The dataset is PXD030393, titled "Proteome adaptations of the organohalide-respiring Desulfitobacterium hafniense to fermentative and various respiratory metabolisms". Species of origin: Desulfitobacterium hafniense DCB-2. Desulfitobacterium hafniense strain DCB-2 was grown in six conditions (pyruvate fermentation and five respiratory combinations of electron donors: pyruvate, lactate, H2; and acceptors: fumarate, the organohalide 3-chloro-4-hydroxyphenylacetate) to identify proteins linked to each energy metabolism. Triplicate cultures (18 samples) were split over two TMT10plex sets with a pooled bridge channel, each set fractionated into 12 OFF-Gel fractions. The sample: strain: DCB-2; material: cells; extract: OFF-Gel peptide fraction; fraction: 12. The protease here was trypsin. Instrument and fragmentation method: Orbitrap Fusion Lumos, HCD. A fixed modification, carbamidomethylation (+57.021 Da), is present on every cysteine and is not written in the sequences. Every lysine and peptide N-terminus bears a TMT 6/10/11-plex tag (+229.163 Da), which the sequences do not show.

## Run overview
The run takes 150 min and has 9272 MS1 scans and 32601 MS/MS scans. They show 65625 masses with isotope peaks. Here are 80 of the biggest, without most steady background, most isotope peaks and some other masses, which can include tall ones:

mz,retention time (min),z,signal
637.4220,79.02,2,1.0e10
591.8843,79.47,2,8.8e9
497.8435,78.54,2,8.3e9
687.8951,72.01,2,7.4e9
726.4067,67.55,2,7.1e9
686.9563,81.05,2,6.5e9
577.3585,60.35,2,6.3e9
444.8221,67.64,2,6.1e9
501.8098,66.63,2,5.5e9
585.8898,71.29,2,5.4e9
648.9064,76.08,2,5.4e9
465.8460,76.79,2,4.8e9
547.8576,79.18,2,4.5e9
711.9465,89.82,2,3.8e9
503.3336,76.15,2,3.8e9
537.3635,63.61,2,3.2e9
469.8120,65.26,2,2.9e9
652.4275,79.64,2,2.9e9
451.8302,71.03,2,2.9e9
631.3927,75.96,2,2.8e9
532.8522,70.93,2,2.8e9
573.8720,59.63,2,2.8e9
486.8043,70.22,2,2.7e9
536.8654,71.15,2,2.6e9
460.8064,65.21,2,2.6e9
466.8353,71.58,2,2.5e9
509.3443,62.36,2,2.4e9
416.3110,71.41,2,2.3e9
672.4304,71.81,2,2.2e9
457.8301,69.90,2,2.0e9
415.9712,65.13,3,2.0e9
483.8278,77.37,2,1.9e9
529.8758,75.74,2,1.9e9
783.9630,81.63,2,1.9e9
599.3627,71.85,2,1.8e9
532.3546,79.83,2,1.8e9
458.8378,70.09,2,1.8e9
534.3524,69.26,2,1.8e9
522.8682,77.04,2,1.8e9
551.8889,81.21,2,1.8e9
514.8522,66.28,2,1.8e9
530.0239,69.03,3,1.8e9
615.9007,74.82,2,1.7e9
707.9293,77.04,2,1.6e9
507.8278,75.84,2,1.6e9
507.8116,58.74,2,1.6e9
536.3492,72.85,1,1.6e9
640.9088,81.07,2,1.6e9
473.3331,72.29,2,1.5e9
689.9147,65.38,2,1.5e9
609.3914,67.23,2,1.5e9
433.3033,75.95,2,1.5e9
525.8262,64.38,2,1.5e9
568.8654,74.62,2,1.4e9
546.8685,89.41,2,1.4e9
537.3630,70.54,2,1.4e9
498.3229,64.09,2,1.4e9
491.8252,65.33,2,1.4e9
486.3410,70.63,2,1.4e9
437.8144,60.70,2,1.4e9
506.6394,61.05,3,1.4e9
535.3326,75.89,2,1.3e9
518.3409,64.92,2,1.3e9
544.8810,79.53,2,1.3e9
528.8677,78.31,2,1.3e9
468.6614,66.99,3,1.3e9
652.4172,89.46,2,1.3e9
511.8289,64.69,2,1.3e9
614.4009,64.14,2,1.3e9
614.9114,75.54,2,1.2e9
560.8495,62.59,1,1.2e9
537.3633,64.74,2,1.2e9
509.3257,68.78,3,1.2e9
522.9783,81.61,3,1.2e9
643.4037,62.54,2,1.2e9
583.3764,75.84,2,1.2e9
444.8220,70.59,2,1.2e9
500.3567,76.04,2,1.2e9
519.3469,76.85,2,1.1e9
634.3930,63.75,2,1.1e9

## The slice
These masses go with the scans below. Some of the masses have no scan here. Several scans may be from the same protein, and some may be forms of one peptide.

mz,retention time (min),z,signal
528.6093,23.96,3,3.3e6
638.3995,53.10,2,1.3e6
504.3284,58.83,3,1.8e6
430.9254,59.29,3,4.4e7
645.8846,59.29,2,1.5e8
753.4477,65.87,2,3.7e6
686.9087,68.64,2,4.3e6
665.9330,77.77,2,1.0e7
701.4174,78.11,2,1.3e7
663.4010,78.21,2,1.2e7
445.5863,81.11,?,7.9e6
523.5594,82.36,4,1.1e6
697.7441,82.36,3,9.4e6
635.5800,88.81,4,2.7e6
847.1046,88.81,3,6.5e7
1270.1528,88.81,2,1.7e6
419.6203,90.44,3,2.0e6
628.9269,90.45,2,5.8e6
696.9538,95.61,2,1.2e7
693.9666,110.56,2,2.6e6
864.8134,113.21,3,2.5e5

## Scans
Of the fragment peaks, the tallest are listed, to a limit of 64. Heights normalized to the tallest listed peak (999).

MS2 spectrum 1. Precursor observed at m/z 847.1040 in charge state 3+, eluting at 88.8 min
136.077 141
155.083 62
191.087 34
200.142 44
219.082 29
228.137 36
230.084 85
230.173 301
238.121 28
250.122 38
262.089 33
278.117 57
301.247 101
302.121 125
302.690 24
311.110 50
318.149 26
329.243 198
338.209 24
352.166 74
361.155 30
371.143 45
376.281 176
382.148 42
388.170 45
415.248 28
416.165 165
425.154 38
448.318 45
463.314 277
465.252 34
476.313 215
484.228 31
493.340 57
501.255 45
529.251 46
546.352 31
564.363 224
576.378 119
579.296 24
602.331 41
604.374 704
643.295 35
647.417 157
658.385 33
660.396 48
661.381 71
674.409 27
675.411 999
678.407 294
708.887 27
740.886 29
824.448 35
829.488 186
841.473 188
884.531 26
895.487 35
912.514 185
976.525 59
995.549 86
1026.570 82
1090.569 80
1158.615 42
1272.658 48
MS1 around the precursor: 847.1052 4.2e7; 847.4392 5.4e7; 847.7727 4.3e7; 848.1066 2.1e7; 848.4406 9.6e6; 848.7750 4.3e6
Explained peaks:
y1 +K 376.28
y2 +S 463.31
y3 +T 564.36
y4 +N 678.41
y5 +Y 841.47
y6 +A 912.51
b1 +V 329.24
b2 +F 476.31
b3 +Q 604.37
b4 +A 675.41
b6 +PG 829.49
b7 +M(ox) 976.53
b8 +N 1090.57
y3-H2O 546.35
y4-H2O 660.40
y4-NH3 661.38
y5-NH3 824.45
y6-NH3 895.49
y7-CH4SO 995.55
y8-CH4SO 1158.62
y9-CH4SO 1272.66
b4-NH3 658.39
b8-CH4SO 1026.57
a1 301.25
a2 448.32
a3 576.38
a4 647.42
int(PG) 155.08
int(M(ox)A-CO) 191.09
int(NI-CO) 200.14
int(M(ox)A) 219.08
int(NI) 228.14
int(NY-CO) 250.12
int(M(ox)N) 262.09
int(NY) 278.12
int(PGM(ox)) 302.12
int(YM(ox)) 311.11
int(YM(ox)A) 382.15
int(PGM(ox)N) 416.17
int(NYM(ox)) 425.15
int(PGM(ox)NI) 529.25
int(PGM(ox)NIN) 643.30
Y immonium 136.08
intact tag 230.17
Assignment: VFQAPGM(ox)NINYM(ox)AYNTSK (confidence 99%)
From: 4-phytase (Dhaf_0453, B8G1Z7)

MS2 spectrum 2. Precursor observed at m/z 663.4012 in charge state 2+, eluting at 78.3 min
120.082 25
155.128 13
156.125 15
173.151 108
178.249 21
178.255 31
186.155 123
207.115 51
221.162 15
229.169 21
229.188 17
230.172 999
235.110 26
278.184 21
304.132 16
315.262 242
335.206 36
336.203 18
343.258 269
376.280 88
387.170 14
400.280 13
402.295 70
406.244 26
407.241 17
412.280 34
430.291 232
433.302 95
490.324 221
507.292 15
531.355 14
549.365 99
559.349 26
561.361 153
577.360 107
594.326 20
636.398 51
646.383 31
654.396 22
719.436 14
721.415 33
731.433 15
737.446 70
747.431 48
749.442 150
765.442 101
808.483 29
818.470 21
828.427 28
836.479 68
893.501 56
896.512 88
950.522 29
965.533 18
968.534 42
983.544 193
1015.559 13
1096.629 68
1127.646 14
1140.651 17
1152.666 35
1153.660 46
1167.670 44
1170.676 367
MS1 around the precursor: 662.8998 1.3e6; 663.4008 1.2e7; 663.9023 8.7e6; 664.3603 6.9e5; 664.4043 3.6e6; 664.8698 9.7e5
Explained peaks:
y1 +K 376.28
y2 +G 433.30
y3 +G 490.32
y4 +A 561.36
y6 +ST 749.44
y7 +F 896.51
y8 +S 983.54
b1 +L 343.26
b2 +S 430.29
b3 +F 577.36
b5 +ST 765.44
b6 +A 836.48
b7 +G 893.50
b8 +G 950.52
y6-H2O 731.43
y8-H2O 965.53
b2-H2O 412.28
b3-H2O 559.35
b4-H2O 646.38
b5-H2O 747.43
b6-H2O 818.47
a1 315.26
a2 402.30
a3 549.37
a5 737.45
a6 808.48
p-H2O++ 654.40
int(SF-CO) 207.12
int(SF) 235.11
F immonium 120.08
intact tag 230.17
Assignment: LSFSTAGGK (confidence 99%)
From: DUF2922 domain-containing protein (Dhaf_0659, B8FVT8)

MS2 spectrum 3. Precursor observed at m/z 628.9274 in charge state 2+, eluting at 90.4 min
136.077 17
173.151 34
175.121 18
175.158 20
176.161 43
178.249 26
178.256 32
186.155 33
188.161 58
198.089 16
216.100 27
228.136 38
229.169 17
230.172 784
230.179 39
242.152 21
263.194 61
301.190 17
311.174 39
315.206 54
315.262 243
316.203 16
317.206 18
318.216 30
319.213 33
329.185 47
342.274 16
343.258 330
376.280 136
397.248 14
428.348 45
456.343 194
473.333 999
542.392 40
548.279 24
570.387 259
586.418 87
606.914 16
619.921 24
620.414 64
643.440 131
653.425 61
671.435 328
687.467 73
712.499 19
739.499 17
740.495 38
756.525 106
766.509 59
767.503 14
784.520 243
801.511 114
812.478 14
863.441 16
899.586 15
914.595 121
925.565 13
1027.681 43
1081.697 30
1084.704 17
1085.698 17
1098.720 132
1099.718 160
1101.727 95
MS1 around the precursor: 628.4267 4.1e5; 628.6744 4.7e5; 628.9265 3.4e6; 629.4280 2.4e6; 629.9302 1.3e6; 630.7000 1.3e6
Explained peaks:
y1 +K 376.28
y2 +P 473.33
y3 +L 586.42
y4 +T 687.47
y5 +N 801.51
y6 +L 914.60
b1 +L 343.26
b2 +L 456.34
b3 +N 570.39
b4 +T 671.44
b5 +L 784.52
b4-H2O 653.43
b5-H2O 766.51
a1 315.26
a2 428.35
a3 542.39
a4 643.44
a5 756.53
p-H2O++ 619.92
p-NH3++ 620.41
int(NT-H2O) 198.09
int(NT) 216.10
int(LN) 228.14
int(LNT-H2O) 311.17
int(LNT) 329.19
intact tag 230.17
Assignment: LLNTLPK (confidence 99%)
From: Arsenical resistance operon trans-acting repressor ArsD (Dhaf_1190, B8G133)

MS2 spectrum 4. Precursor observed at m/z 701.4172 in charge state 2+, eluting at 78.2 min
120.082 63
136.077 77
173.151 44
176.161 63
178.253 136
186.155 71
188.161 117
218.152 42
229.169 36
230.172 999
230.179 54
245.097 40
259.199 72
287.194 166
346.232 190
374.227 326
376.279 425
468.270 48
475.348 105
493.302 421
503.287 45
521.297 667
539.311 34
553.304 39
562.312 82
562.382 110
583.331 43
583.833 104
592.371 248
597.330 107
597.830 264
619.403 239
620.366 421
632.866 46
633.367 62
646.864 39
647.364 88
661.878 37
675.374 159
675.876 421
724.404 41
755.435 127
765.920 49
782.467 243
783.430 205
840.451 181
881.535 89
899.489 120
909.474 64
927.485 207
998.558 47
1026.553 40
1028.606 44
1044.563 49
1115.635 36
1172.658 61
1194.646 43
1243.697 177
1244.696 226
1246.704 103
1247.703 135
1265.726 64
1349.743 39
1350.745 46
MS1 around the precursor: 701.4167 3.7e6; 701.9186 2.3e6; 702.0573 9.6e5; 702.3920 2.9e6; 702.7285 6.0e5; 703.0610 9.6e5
Explained peaks:
y1 +K 376.28
y2 +V 475.35
y3 +S 562.38
y4 +G 619.40
y5 +Y 782.47
y6 +V 881.54
y7 +F 1028.61
y8 +S 1115.64
b1 +G 287.19
b2 +S 374.23
b3 +F 521.30
b4 +V 620.37
b5 +Y 783.43
b6 +G 840.45
b7 +S 927.49
b8 +V 1026.55
b3-H2O 503.29
b7-H2O 909.47
a1 259.20
a2 346.23
a3 493.30
a4 592.37
a5 755.44
a7 899.49
a8 998.56
F immonium 120.08
Y immonium 136.08
intact tag 230.17
Assignment: GSFVYGSVK (confidence 99%)
From: 4-phytase (Dhaf_0453, B8G1Z7)

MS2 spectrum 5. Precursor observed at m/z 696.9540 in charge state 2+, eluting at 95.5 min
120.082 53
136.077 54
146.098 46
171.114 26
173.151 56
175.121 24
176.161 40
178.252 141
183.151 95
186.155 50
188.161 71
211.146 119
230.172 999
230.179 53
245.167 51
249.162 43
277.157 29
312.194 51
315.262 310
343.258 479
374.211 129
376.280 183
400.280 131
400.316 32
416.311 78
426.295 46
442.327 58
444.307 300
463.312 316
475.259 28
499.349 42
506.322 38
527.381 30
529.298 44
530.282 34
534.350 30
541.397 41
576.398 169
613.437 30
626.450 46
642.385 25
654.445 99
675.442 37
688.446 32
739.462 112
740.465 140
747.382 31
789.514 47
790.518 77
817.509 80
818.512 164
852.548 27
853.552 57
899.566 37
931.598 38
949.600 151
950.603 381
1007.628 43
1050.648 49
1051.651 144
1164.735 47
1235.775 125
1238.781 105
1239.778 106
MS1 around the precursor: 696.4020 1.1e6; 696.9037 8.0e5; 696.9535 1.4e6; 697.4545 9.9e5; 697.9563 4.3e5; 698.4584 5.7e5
Explained peaks:
y1 +K 376.28
y2 +S 463.31
y3 +I 576.40
y4 +Y 739.46
y5 +L 852.55
y6 +P 949.60
y7 +T 1050.65
b1 +L 343.26
b2 +T 444.31
b4 +PL 654.45
b5 +Y 817.51
y6-H2O 931.60
b2-H2O 426.30
a1 315.26
a2 416.31
a4 626.45
a5 789.51
p-NH3++ 688.45
int(TPL) 312.19
int(PLY) 374.21
int(TPLY) 475.26
Y immonium 136.08
intact tag 230.17
Assignment: LTPLYISK (confidence 99%)
From: Metal dependent phosphohydrolase (Dhaf_3058, B8G020)

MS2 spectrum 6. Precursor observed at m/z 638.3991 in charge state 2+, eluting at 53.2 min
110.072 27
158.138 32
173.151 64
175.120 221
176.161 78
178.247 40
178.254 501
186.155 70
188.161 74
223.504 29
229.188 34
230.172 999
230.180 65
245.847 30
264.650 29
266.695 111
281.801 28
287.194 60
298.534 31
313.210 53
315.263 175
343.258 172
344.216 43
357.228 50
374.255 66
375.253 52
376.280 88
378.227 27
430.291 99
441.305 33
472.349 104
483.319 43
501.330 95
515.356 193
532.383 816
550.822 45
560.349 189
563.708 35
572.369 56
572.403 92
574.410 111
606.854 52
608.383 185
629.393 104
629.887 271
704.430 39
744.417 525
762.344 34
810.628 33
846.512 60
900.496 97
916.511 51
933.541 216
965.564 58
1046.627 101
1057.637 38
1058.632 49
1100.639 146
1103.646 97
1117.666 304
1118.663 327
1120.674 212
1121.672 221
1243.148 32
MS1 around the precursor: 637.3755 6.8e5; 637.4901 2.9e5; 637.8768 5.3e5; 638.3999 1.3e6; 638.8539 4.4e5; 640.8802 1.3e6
Explained peaks:
y1 +R 175.12
y2 +K 532.38
y4 +GD 704.43
y6 +AA 846.51
y7 +S 933.54
b1 +L 343.26
b2 +S 430.29
b3 +A 501.33
b4 +A 572.37
b5 +G 629.39
b6 +D 744.42
y2-NH3 515.36
y7-NH3 916.51
b3-H2O 483.32
a1 315.26
p-NH3++ 629.89
intact tag 230.17
Assignment: LSAAGDKR (confidence 99%)
From: Uncharacterized protein (Dhaf_0561, B8FUY2)

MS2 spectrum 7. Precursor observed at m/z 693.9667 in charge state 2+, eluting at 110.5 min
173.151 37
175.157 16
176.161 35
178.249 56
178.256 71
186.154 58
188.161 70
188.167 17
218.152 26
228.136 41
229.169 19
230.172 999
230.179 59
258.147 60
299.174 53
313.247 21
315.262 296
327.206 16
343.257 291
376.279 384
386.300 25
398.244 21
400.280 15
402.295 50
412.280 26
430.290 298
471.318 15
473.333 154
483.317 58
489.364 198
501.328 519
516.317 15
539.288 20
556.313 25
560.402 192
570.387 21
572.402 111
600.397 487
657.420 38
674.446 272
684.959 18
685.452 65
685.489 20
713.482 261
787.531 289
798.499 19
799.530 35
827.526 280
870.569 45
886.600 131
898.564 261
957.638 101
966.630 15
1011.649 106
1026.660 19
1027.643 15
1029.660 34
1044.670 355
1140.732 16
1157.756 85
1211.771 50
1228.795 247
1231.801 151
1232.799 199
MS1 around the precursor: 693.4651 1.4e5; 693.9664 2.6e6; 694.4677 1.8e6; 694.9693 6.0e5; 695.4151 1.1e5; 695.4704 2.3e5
Explained peaks:
y1 +K 376.28
y2 +L 489.36
y3 +A 560.40
y4 +N 674.45
y5 +L 787.53
y6 +V 886.60
y7 +A 957.64
y8 +S 1044.67
b1 +I 343.26
b2 +S 430.29
b3 +A 501.33
b4 +V 600.40
b5 +L 713.48
b6 +N 827.53
b7 +A 898.56
b8 +L 1011.65
y4-NH3 657.42
y8-H2O 1026.66
y8-NH3 1027.64
b2-H2O 412.28
b3-H2O 483.32
a1 315.26
a2 402.30
a3 473.33
a4 572.40
a5 685.49
a6 799.53
a7 870.57
p-H2O++ 684.96
p-NH3++ 685.45
int(LN) 228.14
int(SAV) 258.15
int(LNA) 299.17
int(VLN) 327.21
int(AVLN) 398.24
intact tag 230.17
Assignment: ISAVLNALK (confidence 99%)
From: Arsenical resistance operon trans-acting repressor ArsD (Dhaf_1190, B8G133)

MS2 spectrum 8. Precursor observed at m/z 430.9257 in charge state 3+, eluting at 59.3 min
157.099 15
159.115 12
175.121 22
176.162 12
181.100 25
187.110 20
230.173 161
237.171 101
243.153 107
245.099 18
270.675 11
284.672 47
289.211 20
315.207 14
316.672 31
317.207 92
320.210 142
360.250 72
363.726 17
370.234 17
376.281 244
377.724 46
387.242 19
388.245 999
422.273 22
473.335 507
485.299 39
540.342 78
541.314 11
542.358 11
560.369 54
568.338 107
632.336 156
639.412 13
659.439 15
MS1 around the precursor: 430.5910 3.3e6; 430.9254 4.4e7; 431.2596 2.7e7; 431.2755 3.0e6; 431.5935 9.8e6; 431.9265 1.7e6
Explained peaks:
y1 +K 376.28
y2 +P 473.34
y2++ 237.17
y3 +S 560.37
y4 +V 659.44
b1 +S 317.21
b2 +A 388.25
b3 +P 485.30
b4 +M(ox) 632.34
y3-H2O 542.36
b2-H2O 370.23
b4-CH4SO 568.34
a1 289.21
a2 360.25
int(VS-CO) 159.12
int(VS) 187.11
int(PM(ox)) 245.10
intact tag 230.17
Assignment: SAPM(ox)VSPK (confidence 99%)
From: 4-phytase (Dhaf_0453, B8G1Z7)

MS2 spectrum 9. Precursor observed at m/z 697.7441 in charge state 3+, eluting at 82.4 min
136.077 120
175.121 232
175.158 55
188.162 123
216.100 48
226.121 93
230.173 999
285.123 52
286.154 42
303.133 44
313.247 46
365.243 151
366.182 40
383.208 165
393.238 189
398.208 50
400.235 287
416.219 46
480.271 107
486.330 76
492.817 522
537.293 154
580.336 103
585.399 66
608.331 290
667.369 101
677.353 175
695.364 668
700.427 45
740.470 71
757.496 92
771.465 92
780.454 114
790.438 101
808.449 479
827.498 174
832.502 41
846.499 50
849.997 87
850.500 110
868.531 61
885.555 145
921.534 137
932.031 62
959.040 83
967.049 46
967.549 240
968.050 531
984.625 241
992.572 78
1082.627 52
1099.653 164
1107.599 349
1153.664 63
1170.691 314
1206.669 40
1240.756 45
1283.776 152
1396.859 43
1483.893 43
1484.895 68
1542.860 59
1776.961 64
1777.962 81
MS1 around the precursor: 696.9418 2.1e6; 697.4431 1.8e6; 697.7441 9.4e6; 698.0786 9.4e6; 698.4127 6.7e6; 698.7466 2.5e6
Explained peaks:
y1 +R 175.12
y3 +PQ 400.24
y4 +K 757.50
y5 +Q 885.56
y6 +V 984.63
y6++ 492.82
y7 +D 1099.65
y8 +A 1170.69
y9 +I 1283.78
y10 +L 1396.86
y11 +S 1483.89
y14++ +SGA 850.00
b1 +Y 393.24
b2 +S 480.27
b3 +G 537.29
b4 +A 608.33
b5 +S 695.36
b6 +L 808.45
b7 +I 921.53
b8 +A 992.57
b9 +D 1107.60
b10 +V 1206.67
b12++ +QK 846.50
y2-NH3 286.15
y3-NH3 383.21
y4-NH3 740.47
y5-NH3 868.53
y7-NH3 1082.63
y8-NH3 1153.66
b5-H2O 677.35
b6-H2O 790.44
a1 365.24
a4 580.34
a5 667.37
a6 780.45
int(SGA) 216.10
int(PQ) 226.12
int(SGAS) 303.13
int(QK) 486.33
int(VQK) 585.40
int(DVQK) 700.43
Y immonium 136.08
intact tag 230.17
y14++ 13C 850.50
y11 13C 1484.90
Assignment: YSGASLIADVQKPQR (confidence 99%)
From: Molybdopterin oxidoreductase (Dhaf_1950, B8FR75)

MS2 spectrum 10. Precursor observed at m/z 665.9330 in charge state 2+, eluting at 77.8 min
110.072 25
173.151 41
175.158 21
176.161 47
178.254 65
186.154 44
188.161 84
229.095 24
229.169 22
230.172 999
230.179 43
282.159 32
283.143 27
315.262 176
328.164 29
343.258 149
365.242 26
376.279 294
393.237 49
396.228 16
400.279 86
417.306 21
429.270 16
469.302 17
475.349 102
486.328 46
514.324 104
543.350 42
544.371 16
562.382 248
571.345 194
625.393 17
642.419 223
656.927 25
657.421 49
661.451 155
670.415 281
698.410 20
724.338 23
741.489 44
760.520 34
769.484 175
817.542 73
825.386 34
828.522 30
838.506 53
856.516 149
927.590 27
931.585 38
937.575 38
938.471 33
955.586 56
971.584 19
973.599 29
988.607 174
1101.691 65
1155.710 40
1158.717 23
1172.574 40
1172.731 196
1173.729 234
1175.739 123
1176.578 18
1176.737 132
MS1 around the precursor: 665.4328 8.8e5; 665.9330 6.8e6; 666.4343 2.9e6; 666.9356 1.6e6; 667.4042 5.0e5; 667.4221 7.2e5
Explained peaks:
y1 +K 376.28
y2 +V 475.35
y3 +S 562.38
y4 +V 661.45
y5 +V 760.52
y6 +G 817.54
y7 +N 931.59
y8 +G 988.61
b1 +I 343.26
b2 +G 400.28
b3 +N 514.32
b4 +G 571.35
b5 +V 670.42
b6 +V 769.48
b7 +S 856.52
b8 +V 955.59
y3-H2O 544.37
y8-NH3 971.58
b7-H2O 838.51
b8-H2O 937.58
a1 315.26
a3 486.33
a4 543.35
a5 642.42
a6 741.49
a7 828.52
a8 927.59
p-H2O++ 656.93
p-NH3++ 657.42
int(GNG) 229.10
int(GNGV) 328.16
intact tag 230.17
Assignment: IGNGVVSVK (confidence 99%)
From: histidine kinase (Dhaf_1339, B8G277)

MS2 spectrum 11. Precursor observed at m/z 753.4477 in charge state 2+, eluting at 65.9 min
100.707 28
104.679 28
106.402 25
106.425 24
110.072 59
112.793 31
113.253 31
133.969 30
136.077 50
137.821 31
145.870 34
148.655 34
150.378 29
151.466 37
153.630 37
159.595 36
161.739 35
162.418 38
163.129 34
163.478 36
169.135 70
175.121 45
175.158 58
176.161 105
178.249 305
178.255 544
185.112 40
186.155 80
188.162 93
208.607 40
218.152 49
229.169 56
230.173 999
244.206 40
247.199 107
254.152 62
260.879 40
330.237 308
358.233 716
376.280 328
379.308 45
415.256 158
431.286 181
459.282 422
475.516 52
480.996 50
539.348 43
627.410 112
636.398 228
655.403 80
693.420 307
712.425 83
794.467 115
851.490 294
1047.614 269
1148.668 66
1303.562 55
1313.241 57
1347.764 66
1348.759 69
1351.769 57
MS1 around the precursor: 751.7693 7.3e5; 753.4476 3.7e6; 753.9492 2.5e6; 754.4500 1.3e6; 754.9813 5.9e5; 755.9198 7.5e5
Explained peaks:
y1 +K 376.28
y2 +Y 539.35
y3 +P 636.40
y4 +G 693.42
y5 +T 794.47
y6 +G 851.49
y8 +PV 1047.61
y9 +T 1148.67
b1 +Q 358.23
b2 +T 459.28
b4 +PV 655.40
b5 +G 712.43
a1 330.24
a2 431.29
a4 627.41
int(PVG) 254.15
Y immonium 136.08
intact tag 230.17
Assignment: QTPVGTGPYK (confidence 99%)
From: 4-phytase (Dhaf_0453, B8G1Z7)

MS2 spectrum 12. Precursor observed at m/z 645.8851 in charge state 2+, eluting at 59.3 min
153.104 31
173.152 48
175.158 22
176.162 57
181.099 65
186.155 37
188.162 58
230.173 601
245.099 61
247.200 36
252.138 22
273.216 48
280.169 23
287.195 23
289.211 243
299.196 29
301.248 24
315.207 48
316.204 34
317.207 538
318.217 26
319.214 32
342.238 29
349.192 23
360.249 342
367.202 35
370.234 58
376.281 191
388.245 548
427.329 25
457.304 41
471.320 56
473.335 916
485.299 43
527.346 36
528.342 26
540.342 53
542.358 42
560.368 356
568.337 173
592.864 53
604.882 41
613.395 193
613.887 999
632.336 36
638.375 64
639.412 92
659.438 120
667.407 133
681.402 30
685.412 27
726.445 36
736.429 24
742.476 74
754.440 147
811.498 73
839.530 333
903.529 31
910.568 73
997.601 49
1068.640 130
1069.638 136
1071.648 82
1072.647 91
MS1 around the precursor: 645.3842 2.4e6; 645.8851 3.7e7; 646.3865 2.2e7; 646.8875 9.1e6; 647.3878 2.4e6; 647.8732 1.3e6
The same neutral mass as scan 8, in a different charge state and at about the same time. The peaks in common include scan 8's b1, b2, b3, b4, y1, y2, y3 and y4.
Explained peaks:
y1 +K 376.28
y2 +P 473.34
y3 +S 560.37
y4 +V 659.44
y6 +PM(ox) 903.53
b1 +S 317.21
b2 +A 388.25
b3 +P 485.30
b4 +M(ox) 632.34
y3-H2O 542.36
y5-CH4SO 742.48
y6-CH4SO 839.53
y7-CH4SO 910.57
b2-H2O 370.23
b4-CH4SO 568.34
b5-CH4SO 667.41
b6-CH4SO 754.44
a1 289.21
a2 360.25
a3 457.30
p-CH4SO++ 613.89
int(PM(ox)) 245.10
intact tag 230.17
Assignment: SAPM(ox)VSPK (confidence 99%)
From: 4-phytase (Dhaf_0453, B8G1Z7)

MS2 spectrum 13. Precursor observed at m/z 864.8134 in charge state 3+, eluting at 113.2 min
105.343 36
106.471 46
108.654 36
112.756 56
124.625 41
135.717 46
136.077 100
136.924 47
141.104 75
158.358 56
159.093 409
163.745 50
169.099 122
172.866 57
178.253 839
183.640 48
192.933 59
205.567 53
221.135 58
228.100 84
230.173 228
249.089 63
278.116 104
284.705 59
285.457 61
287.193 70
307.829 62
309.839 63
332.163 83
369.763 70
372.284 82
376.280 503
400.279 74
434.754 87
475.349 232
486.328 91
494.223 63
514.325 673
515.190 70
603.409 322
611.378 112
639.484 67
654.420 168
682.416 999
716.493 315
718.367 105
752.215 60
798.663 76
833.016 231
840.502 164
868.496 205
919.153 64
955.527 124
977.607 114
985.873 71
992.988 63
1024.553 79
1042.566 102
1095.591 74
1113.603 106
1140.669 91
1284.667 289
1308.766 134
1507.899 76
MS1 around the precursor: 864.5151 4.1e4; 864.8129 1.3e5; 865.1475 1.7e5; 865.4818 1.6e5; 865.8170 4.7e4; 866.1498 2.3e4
Explained peaks:
y1 +K 376.28
y2 +V 475.35
y3 +Q 603.41
y4 +L 716.49
y6 +NF 977.61
y7 +Y 1140.67
y9 +PA 1308.77
b1 +G 287.19
b2 +L 400.28
b3 +N 514.33
b4 +P 611.38
b5 +A 682.42
b6 +W 868.50
b7 +S 955.53
b8 +S 1042.57
b9 +A 1113.60
b11 +GN 1284.67
b8-H2O 1024.55
b9-H2O 1095.59
a2 372.28
a3 486.33
a5 654.42
a6 840.50
int(PA-CO) 141.10
int(PA) 169.10
int(YN) 278.12
int(PAY) 332.16
Y immonium 136.08
W immonium 159.09
intact tag 230.17
Assignment: GLNPAWSSAGNPAYNFLQVK (confidence 99%)
From: Molybdopterin oxidoreductase (Dhaf_1950, B8FR75)

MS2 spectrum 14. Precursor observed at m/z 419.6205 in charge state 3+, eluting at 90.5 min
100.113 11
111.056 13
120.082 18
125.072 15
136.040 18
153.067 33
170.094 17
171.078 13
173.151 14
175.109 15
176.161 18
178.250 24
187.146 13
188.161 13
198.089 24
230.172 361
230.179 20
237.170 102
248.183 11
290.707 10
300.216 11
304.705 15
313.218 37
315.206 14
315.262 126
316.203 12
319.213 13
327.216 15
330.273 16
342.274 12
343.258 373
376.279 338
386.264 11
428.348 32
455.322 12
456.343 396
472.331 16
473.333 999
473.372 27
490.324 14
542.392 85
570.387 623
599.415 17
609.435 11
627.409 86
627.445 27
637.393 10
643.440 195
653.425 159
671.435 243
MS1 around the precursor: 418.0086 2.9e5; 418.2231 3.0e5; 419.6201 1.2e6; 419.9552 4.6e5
Same neutral mass as scan 3, at another charge and at about the same time. The peaks in common include that scan's b1, b2, b3, b4, y1 and y2.
Explained peaks:
y1 +K 376.28
y2 +P 473.33
y2++ 237.17
b1 +L 343.26
b2 +L 456.34
b3 +N 570.39
b4 +T 671.44
y2-H2O 455.32
b4-H2O 653.43
a1 315.26
a2 428.35
a3 542.39
a4 643.44
intact tag 230.17
Assignment: LLNTLPK (confidence 98%)
From: Arsenical resistance operon trans-acting repressor ArsD (Dhaf_1190, B8G133)

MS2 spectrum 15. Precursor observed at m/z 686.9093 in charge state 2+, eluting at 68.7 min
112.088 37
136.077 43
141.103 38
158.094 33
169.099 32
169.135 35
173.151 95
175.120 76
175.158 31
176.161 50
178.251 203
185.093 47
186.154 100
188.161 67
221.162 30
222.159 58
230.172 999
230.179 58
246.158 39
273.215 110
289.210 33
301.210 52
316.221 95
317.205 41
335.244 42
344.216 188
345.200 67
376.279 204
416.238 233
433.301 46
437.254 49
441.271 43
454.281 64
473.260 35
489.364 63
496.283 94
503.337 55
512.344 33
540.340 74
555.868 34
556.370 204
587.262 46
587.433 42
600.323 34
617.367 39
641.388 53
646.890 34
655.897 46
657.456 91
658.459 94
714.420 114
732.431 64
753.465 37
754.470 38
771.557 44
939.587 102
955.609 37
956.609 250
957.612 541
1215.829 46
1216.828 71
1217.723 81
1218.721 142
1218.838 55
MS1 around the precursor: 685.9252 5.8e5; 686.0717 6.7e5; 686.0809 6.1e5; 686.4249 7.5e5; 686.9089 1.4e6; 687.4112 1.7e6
Explained peaks: none
Assignment: no confident match

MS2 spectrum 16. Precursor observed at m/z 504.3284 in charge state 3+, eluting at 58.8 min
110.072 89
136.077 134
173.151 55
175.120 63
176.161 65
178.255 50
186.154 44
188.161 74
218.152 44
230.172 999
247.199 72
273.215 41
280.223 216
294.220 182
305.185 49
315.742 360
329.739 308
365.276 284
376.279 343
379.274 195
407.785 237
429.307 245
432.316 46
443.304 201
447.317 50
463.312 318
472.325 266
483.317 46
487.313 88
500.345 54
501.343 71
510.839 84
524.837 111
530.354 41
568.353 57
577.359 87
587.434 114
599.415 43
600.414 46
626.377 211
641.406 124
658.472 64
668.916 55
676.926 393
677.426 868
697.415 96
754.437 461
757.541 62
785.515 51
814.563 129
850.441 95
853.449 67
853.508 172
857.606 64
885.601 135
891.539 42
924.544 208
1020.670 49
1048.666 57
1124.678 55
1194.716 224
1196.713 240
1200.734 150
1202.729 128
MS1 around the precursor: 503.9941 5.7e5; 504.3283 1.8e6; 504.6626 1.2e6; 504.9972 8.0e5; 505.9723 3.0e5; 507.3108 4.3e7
Explained peaks:
y1 +K 376.28
y2 +S 463.31
y4 +SF 697.42
y5 +G 754.44
y7 +IG 924.54
b1 +K 587.43
b1++ 294.22
b3 +IG 757.54
b3++ 379.27
b4 +G 814.56
b4++ 407.79
b6 +SF 1048.67
b6++ 524.84
b7++ +S 568.35
a6 1020.67
intact tag 230.17
Assignment: KIGGSFSK (confidence 90%)
From: Molybdopterin oxidoreductase (Dhaf_3153, B8G1C3)

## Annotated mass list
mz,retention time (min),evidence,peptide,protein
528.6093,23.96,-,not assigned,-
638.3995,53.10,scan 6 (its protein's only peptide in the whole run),LSAAGDKR,Uncharacterized protein (B8FUY2) (rests on one peptide)
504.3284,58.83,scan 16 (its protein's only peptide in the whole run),KIGGSFSK,Molybdopterin oxidoreductase (B8G1C3) (rests on one peptide)
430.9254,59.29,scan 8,SAPM(ox)VSPK,4-phytase (B8G1Z7)
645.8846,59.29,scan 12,SAPM(ox)VSPK,4-phytase (B8G1Z7)
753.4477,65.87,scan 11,QTPVGTGPYK,4-phytase (B8G1Z7)
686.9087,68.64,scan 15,not assigned,-
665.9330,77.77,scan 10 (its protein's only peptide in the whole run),IGNGVVSVK,histidine kinase (B8G277) (rests on one peptide)
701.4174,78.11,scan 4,GSFVYGSVK,4-phytase (B8G1Z7)
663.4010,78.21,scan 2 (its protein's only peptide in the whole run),LSFSTAGGK,DUF2922 domain-containing protein (B8FVT8) (rests on one peptide)
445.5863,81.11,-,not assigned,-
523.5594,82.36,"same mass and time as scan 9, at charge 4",YSGASLIADVQKPQR,Molybdopterin oxidoreductase (B8FR75)
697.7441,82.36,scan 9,YSGASLIADVQKPQR,Molybdopterin oxidoreductase (B8FR75)
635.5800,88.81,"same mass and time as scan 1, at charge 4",VFQAPGM(ox)NINYM(ox)AYNTSK,4-phytase (B8G1Z7)
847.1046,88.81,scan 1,VFQAPGM(ox)NINYM(ox)AYNTSK,4-phytase (B8G1Z7)
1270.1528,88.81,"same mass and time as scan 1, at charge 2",VFQAPGM(ox)NINYM(ox)AYNTSK,4-phytase (B8G1Z7)
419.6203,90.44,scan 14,LLNTLPK,Arsenical resistance operon trans-acting repressor ArsD (B8G133)
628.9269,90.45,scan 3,LLNTLPK,Arsenical resistance operon trans-acting repressor ArsD (B8G133)
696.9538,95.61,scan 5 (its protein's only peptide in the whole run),LTPLYISK,Metal dependent phosphohydrolase (B8G020) (rests on one peptide)
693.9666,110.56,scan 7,ISAVLNALK,Arsenical resistance operon trans-acting repressor ArsD (B8G133)
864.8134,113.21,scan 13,GLNPAWSSAGNPAYNFLQVK,Molybdopterin oxidoreductase (B8FR75)

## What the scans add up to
- Scans 1, 4, 8, 11 and 12: 4 peptides of 4-phytase (Dhaf_0453, B8G1Z7). These scans cover residues 146-154, 184-191, 202-211 and 280-297 of its 526 residues.
- Scans 3, 7 and 14: 2 peptides of Arsenical resistance operon trans-acting repressor ArsD (Dhaf_1190, B8G133). These scans cover residues 29-37 and 111-117 of its 129 residues.
- Scans 9 and 13: 2 peptides of Molybdopterin oxidoreductase (Dhaf_1950, B8FR75). These scans cover residues 227-246 and 841-855 of its 858 residues.